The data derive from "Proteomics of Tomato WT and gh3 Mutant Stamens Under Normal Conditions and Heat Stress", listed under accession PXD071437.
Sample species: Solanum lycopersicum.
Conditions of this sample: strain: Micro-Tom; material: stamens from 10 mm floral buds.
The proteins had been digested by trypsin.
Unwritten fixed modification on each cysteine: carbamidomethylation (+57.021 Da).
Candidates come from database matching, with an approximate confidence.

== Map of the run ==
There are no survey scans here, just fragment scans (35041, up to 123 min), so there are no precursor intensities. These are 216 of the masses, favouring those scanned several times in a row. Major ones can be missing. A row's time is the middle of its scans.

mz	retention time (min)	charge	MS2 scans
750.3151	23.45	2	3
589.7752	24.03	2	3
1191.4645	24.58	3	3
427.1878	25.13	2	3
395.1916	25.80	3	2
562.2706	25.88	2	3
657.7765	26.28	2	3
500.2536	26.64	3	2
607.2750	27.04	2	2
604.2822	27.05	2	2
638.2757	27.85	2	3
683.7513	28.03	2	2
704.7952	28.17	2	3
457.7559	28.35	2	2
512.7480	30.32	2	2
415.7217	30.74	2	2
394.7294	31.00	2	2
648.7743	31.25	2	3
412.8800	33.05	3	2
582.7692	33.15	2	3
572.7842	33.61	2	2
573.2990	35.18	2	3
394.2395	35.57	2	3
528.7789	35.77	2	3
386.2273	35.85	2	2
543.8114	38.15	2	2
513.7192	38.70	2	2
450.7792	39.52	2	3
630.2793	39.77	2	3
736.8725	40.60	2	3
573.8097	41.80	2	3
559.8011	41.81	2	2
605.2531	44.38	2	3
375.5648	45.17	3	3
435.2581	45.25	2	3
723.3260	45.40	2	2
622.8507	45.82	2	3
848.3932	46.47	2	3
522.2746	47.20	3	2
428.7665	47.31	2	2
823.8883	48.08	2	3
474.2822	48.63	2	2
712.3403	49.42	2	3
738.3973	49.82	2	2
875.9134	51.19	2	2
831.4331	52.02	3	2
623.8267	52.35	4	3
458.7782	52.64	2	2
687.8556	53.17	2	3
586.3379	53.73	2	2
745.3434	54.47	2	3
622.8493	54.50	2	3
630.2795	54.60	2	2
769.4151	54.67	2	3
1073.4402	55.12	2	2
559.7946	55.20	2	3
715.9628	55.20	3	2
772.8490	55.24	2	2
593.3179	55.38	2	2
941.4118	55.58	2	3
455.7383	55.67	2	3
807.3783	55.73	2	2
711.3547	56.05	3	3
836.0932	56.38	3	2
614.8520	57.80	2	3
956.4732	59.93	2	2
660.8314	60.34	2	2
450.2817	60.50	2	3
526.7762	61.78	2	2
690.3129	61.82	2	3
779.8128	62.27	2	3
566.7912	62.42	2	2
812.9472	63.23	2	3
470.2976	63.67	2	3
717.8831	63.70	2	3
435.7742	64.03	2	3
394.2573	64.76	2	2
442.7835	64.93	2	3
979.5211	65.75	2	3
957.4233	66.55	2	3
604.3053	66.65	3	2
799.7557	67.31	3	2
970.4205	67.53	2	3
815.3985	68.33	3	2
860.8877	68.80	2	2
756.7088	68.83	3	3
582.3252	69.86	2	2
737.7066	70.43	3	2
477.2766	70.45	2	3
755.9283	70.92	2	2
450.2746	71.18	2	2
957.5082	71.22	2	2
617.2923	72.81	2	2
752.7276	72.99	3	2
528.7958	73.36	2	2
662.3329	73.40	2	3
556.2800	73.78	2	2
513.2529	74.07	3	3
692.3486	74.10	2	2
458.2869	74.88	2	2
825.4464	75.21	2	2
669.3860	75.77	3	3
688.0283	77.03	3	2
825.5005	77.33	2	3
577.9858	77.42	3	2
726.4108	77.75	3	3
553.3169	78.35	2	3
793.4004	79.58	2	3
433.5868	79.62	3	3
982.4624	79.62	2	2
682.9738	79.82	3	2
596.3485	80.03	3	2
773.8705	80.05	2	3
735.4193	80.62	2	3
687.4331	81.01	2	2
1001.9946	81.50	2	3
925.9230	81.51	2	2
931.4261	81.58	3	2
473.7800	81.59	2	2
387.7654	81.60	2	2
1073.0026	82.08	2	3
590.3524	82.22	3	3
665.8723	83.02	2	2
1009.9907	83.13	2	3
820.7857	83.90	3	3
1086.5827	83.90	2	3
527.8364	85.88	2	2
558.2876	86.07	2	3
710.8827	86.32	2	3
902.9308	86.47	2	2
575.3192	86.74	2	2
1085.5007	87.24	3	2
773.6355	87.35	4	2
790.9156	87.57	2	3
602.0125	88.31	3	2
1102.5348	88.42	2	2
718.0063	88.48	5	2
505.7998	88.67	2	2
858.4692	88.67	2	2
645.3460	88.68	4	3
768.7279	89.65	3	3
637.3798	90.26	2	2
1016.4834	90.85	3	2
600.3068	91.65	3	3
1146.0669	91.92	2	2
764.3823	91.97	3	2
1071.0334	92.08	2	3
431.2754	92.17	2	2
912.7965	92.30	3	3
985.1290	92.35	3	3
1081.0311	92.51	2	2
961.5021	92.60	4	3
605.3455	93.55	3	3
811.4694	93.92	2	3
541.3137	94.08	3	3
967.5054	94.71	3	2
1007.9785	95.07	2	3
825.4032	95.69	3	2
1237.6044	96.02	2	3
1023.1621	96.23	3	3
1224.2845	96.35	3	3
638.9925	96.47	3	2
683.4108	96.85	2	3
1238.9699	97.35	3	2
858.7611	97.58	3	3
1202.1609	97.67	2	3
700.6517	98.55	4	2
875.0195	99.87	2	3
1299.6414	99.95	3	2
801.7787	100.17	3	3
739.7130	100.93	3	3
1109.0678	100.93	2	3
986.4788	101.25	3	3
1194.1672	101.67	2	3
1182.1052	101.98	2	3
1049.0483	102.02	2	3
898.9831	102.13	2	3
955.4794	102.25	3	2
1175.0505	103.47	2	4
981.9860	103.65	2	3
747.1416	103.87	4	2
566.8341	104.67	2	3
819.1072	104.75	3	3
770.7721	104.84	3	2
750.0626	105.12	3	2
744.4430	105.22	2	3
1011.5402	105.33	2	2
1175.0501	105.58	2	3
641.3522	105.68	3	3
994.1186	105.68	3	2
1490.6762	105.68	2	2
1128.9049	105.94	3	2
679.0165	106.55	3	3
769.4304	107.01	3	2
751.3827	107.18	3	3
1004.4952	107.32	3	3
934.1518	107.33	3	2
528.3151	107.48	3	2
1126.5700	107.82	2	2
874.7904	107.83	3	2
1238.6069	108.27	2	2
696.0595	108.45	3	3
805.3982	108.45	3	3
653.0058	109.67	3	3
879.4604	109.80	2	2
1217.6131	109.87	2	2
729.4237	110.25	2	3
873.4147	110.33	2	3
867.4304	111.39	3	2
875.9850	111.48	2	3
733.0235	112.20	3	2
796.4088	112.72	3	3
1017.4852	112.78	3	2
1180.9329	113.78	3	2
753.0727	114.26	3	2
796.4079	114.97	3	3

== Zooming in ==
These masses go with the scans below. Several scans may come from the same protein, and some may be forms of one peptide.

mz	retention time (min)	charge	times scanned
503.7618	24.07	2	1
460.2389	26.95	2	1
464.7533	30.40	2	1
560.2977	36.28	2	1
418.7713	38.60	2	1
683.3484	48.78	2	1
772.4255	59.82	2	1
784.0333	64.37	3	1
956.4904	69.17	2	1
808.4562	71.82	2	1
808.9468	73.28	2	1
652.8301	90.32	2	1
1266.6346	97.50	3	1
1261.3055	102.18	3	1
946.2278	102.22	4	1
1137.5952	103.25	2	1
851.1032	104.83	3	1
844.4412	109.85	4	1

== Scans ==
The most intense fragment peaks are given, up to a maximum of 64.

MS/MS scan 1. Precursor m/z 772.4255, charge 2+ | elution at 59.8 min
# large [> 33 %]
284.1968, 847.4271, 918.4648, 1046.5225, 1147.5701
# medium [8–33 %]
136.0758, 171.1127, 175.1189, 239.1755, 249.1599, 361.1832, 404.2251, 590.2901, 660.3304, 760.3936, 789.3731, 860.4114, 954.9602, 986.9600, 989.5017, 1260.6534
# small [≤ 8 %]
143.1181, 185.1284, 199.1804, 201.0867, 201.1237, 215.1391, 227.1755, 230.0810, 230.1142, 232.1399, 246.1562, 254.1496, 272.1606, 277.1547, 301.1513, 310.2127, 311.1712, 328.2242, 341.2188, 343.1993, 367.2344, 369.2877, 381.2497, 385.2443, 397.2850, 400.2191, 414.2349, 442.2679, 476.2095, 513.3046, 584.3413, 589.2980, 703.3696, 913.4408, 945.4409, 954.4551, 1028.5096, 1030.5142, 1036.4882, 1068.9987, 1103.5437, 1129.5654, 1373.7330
Peak assignments: 143.1181 a2+, 171.1127 b2+, 175.1189 y1+, 185.1284 internal-AI, 199.1804 internal-II-CO, 201.0867 internal-EA, 215.1391 internal-IT, 227.1755 internal-II, 230.1142 internal-TGA, 246.1562 y2+, 254.1496 internal-ITG-H2O, 272.1606 internal-ITG, 284.1968 b3+, 301.1513 internal-TGAA, 310.2127 internal-IIT-H2O, 328.2242 internal-IIT, 343.1993 internal-ITGA, 369.2877 a4+, 385.2443 internal-IITG, 397.2850 b4+, 404.2251 y4+, 590.2901 y6+, 703.3696 y7+, 760.3936 y8+, 847.4271 y9+, 918.4648 y10+, 989.5017 y11+, 1028.5096 y12-H2O+, 1046.5225 y12+, 1129.5654 y13-H2O+, 1147.5701 y13+, 1260.6534 y14+, 1373.7330 y15+
Candidate peptides:
* VAIITGAASGIGEASAR (confident)
Likely interfering peptide: LYM(+15.99)EARPM(+15.99)EEGLAEAIDEGR (3+), giving 232.1399 y2+, 277.1547 b2+, 361.1832 y3+, 476.2095 y4+, 589.2980 y5+, 660.3304 y6+, 789.3731 y7+, 860.4114 y8+, 1030.5142 y10+

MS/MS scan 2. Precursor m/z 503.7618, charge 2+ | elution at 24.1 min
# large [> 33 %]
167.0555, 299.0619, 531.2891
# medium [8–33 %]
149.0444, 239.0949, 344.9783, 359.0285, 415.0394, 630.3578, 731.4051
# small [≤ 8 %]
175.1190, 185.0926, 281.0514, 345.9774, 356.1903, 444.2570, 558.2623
Peak assignments: nothing assigned
Candidate peptides: unassigned

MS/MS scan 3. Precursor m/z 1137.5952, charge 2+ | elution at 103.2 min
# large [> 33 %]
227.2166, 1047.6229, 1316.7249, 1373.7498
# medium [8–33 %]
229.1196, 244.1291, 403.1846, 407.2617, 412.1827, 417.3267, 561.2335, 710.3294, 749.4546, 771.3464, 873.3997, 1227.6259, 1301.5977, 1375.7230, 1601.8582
Peak assignments: nothing assigned
Candidate peptides: unidentified

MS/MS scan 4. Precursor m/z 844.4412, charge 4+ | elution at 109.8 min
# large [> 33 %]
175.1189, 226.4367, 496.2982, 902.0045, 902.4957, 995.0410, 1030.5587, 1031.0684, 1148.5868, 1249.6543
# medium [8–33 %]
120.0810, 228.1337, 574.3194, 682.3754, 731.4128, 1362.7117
Peak assignments: 175.1189 y1+, 228.1337 internal-VQ, 496.2982 y4+, 731.4128 y13++, 902.0045 y16++, 995.0410 y18++, 1030.5587 y19++, 1031.0684 y19++ iso1, 1148.5868 y10+, 1249.6543 y11+, 1362.7117 y12+
Candidate peptides:
* NDTQSLVQDSQVASVLLDVLTSQNSHVHALR (fairly confident)

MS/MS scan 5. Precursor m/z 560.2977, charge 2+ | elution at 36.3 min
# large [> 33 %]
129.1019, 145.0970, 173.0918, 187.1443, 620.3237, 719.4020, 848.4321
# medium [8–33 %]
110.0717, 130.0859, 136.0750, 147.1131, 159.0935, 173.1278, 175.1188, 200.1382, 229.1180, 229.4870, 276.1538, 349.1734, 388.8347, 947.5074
Peak assignments: nothing assigned
Candidate peptides: unknown

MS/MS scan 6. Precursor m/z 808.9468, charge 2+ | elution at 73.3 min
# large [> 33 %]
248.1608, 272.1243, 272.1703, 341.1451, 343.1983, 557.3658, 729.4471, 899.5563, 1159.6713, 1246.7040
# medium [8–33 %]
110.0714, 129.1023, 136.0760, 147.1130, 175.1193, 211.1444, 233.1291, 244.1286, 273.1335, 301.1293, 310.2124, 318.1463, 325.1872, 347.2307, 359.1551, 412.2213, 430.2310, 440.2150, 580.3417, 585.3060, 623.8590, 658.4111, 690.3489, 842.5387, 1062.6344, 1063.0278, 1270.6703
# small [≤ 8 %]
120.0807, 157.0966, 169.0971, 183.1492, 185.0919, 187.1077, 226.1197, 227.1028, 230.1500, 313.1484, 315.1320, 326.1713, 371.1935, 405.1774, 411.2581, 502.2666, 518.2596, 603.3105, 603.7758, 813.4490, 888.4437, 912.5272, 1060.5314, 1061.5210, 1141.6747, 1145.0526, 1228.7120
Peak assignments: 129.1023 y1-H2O+, 136.0760 imm Y, 147.1130 y1+, 157.0966 internal-GV, 183.1492 internal-PL-CO, 185.0919 internal-SP, 187.1077 a2+, 211.1444 internal-PL, 230.1500 y2-H2O+, 244.1286 a3+, 248.1608 y2+, 272.1243 b3+, 310.2124 internal-PLV, 318.1463 internal-PYG, 343.1983 a4+, 347.2307 y3+, 359.1551 internal-N(+0.98)GVS, 371.1935 b4+, 405.1774 internal-SPYG, 411.2581 internal-TPLV, 440.2150 b5-H2O+, 502.2666 internal-PYGIA, 557.3658 y5+, 580.3417 y11++, 603.3105 internal-PYGIAT, 623.8590 y12++, 658.4111 y6+, 729.4471 y7+, 842.5387 y8+, 888.4437 b9+, 899.5563 y9+, 1060.5314 b11+, 1141.6747 y11-H2O+, 1159.6713 y11+, 1246.7040 y12+, 1270.6703 b13+
Candidate peptides:
* VN(+0.98)GVSPYGIATPLVTK (confident)

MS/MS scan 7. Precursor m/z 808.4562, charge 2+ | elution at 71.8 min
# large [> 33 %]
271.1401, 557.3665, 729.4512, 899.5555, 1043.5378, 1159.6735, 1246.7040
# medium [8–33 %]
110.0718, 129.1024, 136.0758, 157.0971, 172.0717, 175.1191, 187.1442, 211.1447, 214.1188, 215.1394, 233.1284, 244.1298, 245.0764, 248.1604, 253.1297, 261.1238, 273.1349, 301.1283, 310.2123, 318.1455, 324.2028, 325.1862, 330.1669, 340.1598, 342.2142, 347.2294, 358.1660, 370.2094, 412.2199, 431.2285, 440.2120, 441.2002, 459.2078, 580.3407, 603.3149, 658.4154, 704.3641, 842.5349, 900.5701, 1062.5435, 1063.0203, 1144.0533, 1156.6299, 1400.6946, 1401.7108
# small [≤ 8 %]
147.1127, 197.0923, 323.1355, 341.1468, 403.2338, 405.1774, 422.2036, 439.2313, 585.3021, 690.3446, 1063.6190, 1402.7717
Relative to scan 6, this peptide measures about 0.98 Da lighter. Shared peaks include that scan's y5+, y6+, y7+, y8+, y9+, y11+, y11++ and y12+. Shifted by that mass: scan 6's b3+ to 271.1401, b4+ to 370.2094.
Peak assignments: 129.1024 y1-H2O+, 136.0758 imm Y, 147.1127 y1+, 157.0971 internal-GV, 172.0717 internal-NG, 197.0923 b2-NH3+, 211.1447 internal-PL, 214.1188 b2+, 233.1284 internal-PY-CO, 244.1298 internal-GVS, 248.1604 y2+, 253.1297 b3-H2O+, 261.1238 internal-PY, 271.1401 b3+, 310.2123 internal-PLV, 318.1455 internal-PYG, 342.2142 a4+, 347.2294 y3+, 370.2094 b4+, 405.1774 internal-SPYG, 431.2285 internal-PYGI, 439.2313 b5-H2O+, 440.2120 b5-NH3+, 557.3665 y5+, 580.3407 y11++, 603.3149 internal-PYGIAT, 658.4154 y6+, 729.4512 y7+, 842.5349 y8+, 899.5555 y9+, 1159.6735 y11+, 1246.7040 y12+
Candidate peptides:
* VNGVSPYGIATPLVTK (confident)

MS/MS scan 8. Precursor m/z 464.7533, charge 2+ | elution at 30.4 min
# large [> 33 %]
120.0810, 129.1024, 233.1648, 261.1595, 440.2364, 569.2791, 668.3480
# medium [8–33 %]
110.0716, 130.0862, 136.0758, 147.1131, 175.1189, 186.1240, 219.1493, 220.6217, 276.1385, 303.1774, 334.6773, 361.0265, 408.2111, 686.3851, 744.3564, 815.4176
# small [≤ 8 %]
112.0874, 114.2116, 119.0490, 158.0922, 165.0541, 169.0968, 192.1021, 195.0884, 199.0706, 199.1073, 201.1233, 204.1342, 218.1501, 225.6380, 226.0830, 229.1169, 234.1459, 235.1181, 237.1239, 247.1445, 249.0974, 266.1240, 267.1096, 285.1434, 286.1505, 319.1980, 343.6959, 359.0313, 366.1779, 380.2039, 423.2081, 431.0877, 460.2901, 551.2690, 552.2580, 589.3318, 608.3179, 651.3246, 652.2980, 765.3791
Peak assignments: 110.0716 imm H, 112.0874 imm R-NH3, 120.0810 imm F, 158.0922 y1-NH3+, 175.1189 y1+, 195.0884 internal-HG, 201.1233 internal-VE-CO, 219.1493 internal-FV-CO, 220.6217 y4++, 229.1169 internal-VE, 233.1648 a2+, 247.1445 internal-FV, 249.0974 internal-EH-H2O, 261.1595 b2+, 266.1240 internal-HGA, 267.1096 internal-EH, 276.1385 y5-H2O++, 285.1434 y5++, 286.1505 y3-NH3+, 303.1774 y3+, 334.6773 y6++, 366.1779 internal-VEH, 408.2111 y7++, 423.2081 y4-NH3+, 440.2364 y4+, 551.2690 y5-H2O+, 552.2580 y5-NH3+, 569.2791 y5+, 608.3179 b5-H2O+, 651.3246 y6-NH3+, 668.3480 y6+, 815.4176 y7+
Candidate peptides:
* LFVEHGAR (confident)

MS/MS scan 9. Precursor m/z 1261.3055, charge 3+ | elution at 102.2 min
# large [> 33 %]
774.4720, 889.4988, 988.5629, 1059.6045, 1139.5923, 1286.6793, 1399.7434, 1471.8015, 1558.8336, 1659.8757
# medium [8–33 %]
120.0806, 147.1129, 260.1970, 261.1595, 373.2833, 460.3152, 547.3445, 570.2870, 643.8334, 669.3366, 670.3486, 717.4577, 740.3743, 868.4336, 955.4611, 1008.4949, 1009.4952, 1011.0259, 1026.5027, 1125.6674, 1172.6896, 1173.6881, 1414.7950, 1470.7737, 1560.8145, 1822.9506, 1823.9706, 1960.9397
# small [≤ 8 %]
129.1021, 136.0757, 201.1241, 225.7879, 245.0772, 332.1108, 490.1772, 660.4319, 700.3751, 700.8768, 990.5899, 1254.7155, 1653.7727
Peak assignments: 120.0806 imm F, 129.1021 y1-H2O+, 136.0757 imm Y, 147.1129 y1+, 201.1241 b2+, 245.0772 internal-DE, 260.1970 y2+, 261.1595 internal-LF, 332.1108 internal-SDE, 373.2833 y3+, 460.3152 y4+, 547.3445 y5+, 570.2870 b11++, 643.8334 b12++, 660.4319 y6+, 669.3366 b6+, 700.3751 b13++, 700.8768 b13++ iso1, 717.4577 y7+, 740.3743 b7+, 774.4720 y8+, 868.4336 b8+, 889.4988 y9+, 955.4611 b9+, 988.5629 y10+, 1008.4949 b10-H2O+, 1009.4952 b10-NH3+, 1026.5027 b10+, 1059.6045 y11+, 1139.5923 b11+, 1172.6896 y12+, 1173.6881 y12+ iso1, 1286.6793 b12+, 1399.7434 b13+, 1414.7950 y14+, 1470.7737 b14+, 1471.8015 y15+, 1558.8336 y16+, 1659.8757 y17+, 1822.9506 y18+
Candidate peptides:
* LSTMHVAQSALFLASDESAYTSGQNLAVDGGLSSILK (confident)

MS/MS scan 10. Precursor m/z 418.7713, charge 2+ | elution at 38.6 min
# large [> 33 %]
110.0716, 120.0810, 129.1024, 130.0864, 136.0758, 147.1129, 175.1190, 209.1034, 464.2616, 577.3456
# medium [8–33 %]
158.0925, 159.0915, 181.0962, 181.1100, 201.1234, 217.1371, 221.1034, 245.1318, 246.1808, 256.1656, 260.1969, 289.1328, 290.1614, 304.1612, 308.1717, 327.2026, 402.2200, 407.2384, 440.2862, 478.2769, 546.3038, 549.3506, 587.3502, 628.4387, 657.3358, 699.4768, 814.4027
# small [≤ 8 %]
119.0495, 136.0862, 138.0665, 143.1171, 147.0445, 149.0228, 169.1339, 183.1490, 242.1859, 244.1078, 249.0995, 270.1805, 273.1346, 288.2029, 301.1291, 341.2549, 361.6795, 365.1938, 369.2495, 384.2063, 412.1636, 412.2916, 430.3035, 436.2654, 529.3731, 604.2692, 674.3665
Peak assignments: 110.0716 imm H, 129.1024 y1-H2O+, 130.0864 y1-NH3+, 147.1129 y1+, 181.1100 a2+, 209.1034 b2+, 242.1859 y2-H2O+, 256.1656 internal-VVG, 260.1969 y2+, 270.1805 internal-AVV, 290.1614 b3-H2O+, 308.1717 b3+, 327.2026 internal-AVVG, 369.2495 internal-VVGI, 407.2384 b4+, 412.2916 y4-H2O+, 430.3035 y4+, 436.2654 a5+, 464.2616 b5+, 529.3731 y5+, 549.3506 a6+, 577.3456 b6+, 628.4387 y6+, 699.4768 y7+
Candidate peptides:
* HAVVGIIK (confident)

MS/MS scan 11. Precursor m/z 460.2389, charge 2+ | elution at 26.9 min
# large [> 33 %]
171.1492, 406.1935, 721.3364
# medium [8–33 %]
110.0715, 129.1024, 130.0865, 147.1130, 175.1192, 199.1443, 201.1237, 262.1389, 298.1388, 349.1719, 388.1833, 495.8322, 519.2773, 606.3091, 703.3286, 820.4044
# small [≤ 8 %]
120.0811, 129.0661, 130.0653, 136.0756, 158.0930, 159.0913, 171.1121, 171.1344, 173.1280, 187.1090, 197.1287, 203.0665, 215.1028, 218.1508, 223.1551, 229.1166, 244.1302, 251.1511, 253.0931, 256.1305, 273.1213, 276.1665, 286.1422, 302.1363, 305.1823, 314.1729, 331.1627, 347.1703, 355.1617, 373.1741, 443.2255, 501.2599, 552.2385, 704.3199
Peak assignments: 129.1024 y1-H2O+, 130.0865 y1-NH3+, 147.1130 y1+, 171.1121 internal-IG, 171.1492 a2+, 173.1280 internal-SI-CO, 187.1090 internal-VD-CO, 199.1443 b2+, 201.1237 internal-SI, 203.0665 internal-DS, 215.1028 internal-VD, 244.1302 y2-H2O+, 262.1389 y2+, 302.1363 internal-VDS, 314.1729 b3+, 331.1627 y3-H2O+, 349.1719 y3+, 373.1741 internal-DSIG, 388.1833 y4-H2O+, 406.1935 y4+, 519.2773 y5+, 606.3091 y6+, 703.3286 y7-H2O+, 721.3364 y7+, 820.4044 y8+
Candidate peptides:
* VVDSIGSDK (confident)

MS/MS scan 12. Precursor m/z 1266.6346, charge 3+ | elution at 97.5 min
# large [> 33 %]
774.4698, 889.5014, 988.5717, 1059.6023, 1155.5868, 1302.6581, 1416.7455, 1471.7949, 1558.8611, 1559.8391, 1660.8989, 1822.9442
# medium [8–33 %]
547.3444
Compared with scan 9, the neutral mass is about 15.99 Da heavier. Shared peaks include that scan's y5+, y8+, y9+, y10+, y11+, y15+, y16+ and y18+. Moved by the same mass: that scan's b11+ to 1155.5868, b12+ to 1302.6581.
Peak assignments: 547.3444 y5+, 774.4698 y8+, 889.5014 y9+, 988.5717 y10+, 1059.6023 y11+, 1155.5868 b11+, 1302.6581 b12+, 1471.7949 y15+, 1558.8611 y16+, 1822.9442 y18+
Candidate peptides:
* LSTM(+15.99)HVAQSALFLASDESAYTSGQNLAVDGGLSSILK (fairly confident)

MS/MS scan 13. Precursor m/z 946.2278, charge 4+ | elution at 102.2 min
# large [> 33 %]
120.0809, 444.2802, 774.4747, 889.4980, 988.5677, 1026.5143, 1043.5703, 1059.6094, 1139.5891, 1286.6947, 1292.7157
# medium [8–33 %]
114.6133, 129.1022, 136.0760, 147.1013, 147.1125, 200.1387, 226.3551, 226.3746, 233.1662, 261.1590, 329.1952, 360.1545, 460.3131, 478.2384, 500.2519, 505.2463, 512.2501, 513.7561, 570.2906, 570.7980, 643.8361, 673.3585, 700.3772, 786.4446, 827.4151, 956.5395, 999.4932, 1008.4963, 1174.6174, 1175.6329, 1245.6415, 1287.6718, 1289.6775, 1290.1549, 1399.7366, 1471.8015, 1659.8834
Same neutral mass as scan 9, in a different charge state and at about the same time. The peaks in common include scan 9's y1+, y4+, y8+, y9+, y10+, y11+, y15+ and y17+.
Peak assignments: 120.0809 imm F, 129.1022 y1-H2O+, 136.0760 imm Y, 147.1125 y1+, 233.1662 internal-LF-CO, 261.1590 internal-LF, 460.3131 y4+, 478.2384 b9++, 505.2463 b10-NH3++, 513.7561 b10++, 570.2906 b11++, 643.8361 b12++, 700.3772 b13++, 774.4747 y8+, 889.4980 y9+, 988.5677 y10+, 1008.4963 b10-H2O+, 1026.5143 b10+, 1059.6094 y11+, 1139.5891 b11+, 1399.7366 b13+, 1471.8015 y15+, 1659.8834 y17+
Candidate peptides:
* LSTMHVAQSALFLASDESAYTSGQNLAVDGGLSSILK (fairly confident)
Likely interfering peptide: TASAAAGAGVQNPFDFSAMSGLLNDPSIK (3+), giving 444.2802 y4+, 956.5395 y9+, 1043.5703 y10+, 1174.6174 y11+

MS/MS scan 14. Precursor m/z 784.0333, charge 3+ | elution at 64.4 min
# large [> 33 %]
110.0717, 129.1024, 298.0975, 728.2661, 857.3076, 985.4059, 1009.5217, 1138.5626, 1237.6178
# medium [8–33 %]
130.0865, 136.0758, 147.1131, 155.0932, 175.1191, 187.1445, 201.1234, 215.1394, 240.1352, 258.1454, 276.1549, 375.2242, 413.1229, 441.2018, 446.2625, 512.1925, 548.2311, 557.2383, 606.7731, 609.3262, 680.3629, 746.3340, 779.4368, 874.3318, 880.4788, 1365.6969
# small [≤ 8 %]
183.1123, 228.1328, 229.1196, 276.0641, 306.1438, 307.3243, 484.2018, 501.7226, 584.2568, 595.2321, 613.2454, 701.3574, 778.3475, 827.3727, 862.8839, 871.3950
Peak assignments: 110.0717 imm H, 129.1024 y1-H2O+, 130.0865 y1-NH3+, 136.0758 imm Y, 147.1131 y1+, 183.1123 internal-VT-H2O, 201.1234 internal-VT, 228.1328 internal-QV, 229.1196 internal-VE, 258.1454 y2-H2O+, 276.0641 internal-CD, 276.1549 y2+, 298.0975 b2+, 306.1438 internal-AYA, 375.2242 y3+, 413.1229 b3+, 446.2625 y4+, 484.2018 b8-H2O++, 512.1925 b4+, 548.2311 b9-H2O++, 557.2383 b9++, 595.2321 b5-H2O+, 606.7731 b10++, 609.3262 y5+, 613.2454 b5+, 680.3629 y6+, 728.2661 b6+, 778.3475 p-NH3+++, 779.4368 y7+, 857.3076 b7+, 862.8839 b15-NH3++, 871.3950 b15++, 880.4788 y8+, 985.4059 b8+, 1009.5217 y9+, 1138.5626 y10+, 1237.6178 y11+, 1365.6969 y12+
Candidate peptides:
* HCDVTDEKQVEETVAYAVEK (confident)

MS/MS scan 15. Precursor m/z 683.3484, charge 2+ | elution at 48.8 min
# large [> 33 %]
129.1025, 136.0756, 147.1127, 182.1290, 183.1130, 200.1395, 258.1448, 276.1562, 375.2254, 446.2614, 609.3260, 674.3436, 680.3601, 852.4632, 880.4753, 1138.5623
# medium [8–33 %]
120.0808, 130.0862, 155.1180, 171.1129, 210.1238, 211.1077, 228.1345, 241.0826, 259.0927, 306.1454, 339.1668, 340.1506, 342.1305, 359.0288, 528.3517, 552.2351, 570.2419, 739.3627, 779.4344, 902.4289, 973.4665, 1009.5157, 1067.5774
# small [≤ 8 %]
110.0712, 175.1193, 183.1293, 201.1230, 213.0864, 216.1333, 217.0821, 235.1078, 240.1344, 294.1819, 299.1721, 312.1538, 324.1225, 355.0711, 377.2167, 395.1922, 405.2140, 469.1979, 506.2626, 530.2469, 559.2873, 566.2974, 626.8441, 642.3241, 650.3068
Relative to scan 14, this peptide measures about 984.40 Da lighter. Shared peaks include scan 14's y3+, y4+, y5+, y6+, y7+, y8+, y9+ and y10+.
Peak assignments: 129.1025 y1-H2O+, 130.0862 y1-NH3+, 136.0756 imm Y, 147.1127 y1+, 171.1129 internal-VA, 183.1130 internal-TV-H2O, 200.1395 a2+, 201.1230 internal-TV, 210.1238 b2-H2O+, 211.1077 b2-NH3+, 228.1345 b2+, 235.1078 internal-AY, 241.0826 internal-EE-H2O, 258.1448 y2-H2O+, 259.0927 internal-EE, 276.1562 y2+, 306.1454 internal-AYA, 339.1668 b3-H2O+, 340.1506 b3-NH3+, 375.2254 y3+, 405.2140 internal-VAYA, 446.2614 y4+, 469.1979 b4-NH3+, 570.2419 b5-NH3+, 609.3260 y5+, 674.3436 p-H2O++, 680.3601 y6+, 739.3627 b7-H2O+, 779.4344 y7+, 880.4753 y8+, 902.4289 b8-H2O+, 973.4665 b9-H2O+, 1009.5157 y9+, 1138.5623 y10+
Candidate peptides:
* QVEETVAYAVEK (confident)

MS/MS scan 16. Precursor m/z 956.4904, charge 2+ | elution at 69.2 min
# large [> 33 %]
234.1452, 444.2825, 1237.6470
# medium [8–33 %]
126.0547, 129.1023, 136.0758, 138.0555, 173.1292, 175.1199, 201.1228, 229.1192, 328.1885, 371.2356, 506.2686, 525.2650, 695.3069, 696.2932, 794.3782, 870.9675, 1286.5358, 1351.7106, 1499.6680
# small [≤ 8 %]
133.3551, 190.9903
Peak assignments: 129.1023 y1-H2O+, 136.0758 imm Y, 173.1292 internal-IS-CO, 201.1228 internal-IS, 234.1452 y2+, 444.2825 y4+, 695.3069 internal-PYAEAY, 1237.6470 y11+, 1351.7106 y12+
Candidate peptides:
* TGTSTLNPYAEAYVPISK (tentative)

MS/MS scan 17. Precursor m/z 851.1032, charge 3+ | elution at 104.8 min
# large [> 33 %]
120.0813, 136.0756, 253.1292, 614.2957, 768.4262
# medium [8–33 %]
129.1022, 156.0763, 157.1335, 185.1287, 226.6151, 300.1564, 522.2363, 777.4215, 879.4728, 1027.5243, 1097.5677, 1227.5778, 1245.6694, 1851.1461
Peak assignments: nothing assigned
Candidate peptides: no confident match

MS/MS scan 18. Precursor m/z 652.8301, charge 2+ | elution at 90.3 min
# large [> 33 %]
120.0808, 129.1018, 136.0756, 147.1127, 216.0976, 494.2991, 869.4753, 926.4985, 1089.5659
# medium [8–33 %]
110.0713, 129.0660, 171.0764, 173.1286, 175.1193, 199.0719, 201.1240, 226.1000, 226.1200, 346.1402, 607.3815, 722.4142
Peak assignments: 120.0808 imm F, 129.1018 y1-H2O+, 136.0756 imm Y, 147.1127 y1+, 173.1286 internal-SL-CO, 199.0719 b2-NH3+, 201.1240 internal-SL, 216.0976 b2+, 494.2991 y4+, 607.3815 y5+, 722.4142 y6+, 869.4753 y7+, 926.4985 y8+, 1089.5659 y9+
Candidate peptides:
* TNYGFDIFSLK (tentative)
* TNYGFDIFSIK (tentative)
Mass alone cannot separate the I and L versions.

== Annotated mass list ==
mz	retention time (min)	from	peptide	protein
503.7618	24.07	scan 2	no label	-
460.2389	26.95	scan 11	VVDSIGSDK	yfe37
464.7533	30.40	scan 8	LFVEHGAR	yfe37
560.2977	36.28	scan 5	no label	-
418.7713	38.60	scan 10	HAVVGIIK	yfe37
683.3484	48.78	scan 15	QVEETVAYAVEK	yfe37
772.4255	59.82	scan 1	VAIITGAASGIGEASAR	yfe37
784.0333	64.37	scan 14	HCDVTDEKQVEETVAYAVEK	yfe37
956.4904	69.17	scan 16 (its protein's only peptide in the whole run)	TGTSTLNPYAEAYVPISK (uncertain)	CUE domain-containing protein (A0A3Q7HP88), if the peptide is right (rests on one peptide)
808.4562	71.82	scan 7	VNGVSPYGIATPLVTK	yfe37
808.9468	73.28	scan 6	VN(+0.98)GVSPYGIATPLVTK	yfe37
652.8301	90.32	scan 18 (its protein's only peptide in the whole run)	TNYGFDIFSLK (I or L uncertain)	Dipeptidylpeptidase IV N-terminal domain-containing protein (A0A3Q7GN27) (rests on one peptide)
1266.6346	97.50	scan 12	LSTM(+15.99)HVAQSALFLASDESAYTSGQNLAVDGGLSSILK	yfe37
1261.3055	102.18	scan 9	LSTMHVAQSALFLASDESAYTSGQNLAVDGGLSSILK	yfe37
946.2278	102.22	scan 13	LSTMHVAQSALFLASDESAYTSGQNLAVDGGLSSILK	yfe37
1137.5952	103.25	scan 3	no label	-
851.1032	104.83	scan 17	no label	-
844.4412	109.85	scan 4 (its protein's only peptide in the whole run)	NDTQSLVQDSQVASVLLDVLTSQNSHVHALR	FTA (rests on one peptide)

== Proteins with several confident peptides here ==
- Scans 1, 6, 7, 8, 9, 10, 11, 12, 13, 14 and 15: 8 peptides of Putative alcohol dehydrogenase (yfe37, Q9LEG3). These scans cover residues 11-35, 49-57, 62-81, 162-169, 182-197 and 221-257 of its 259 residues.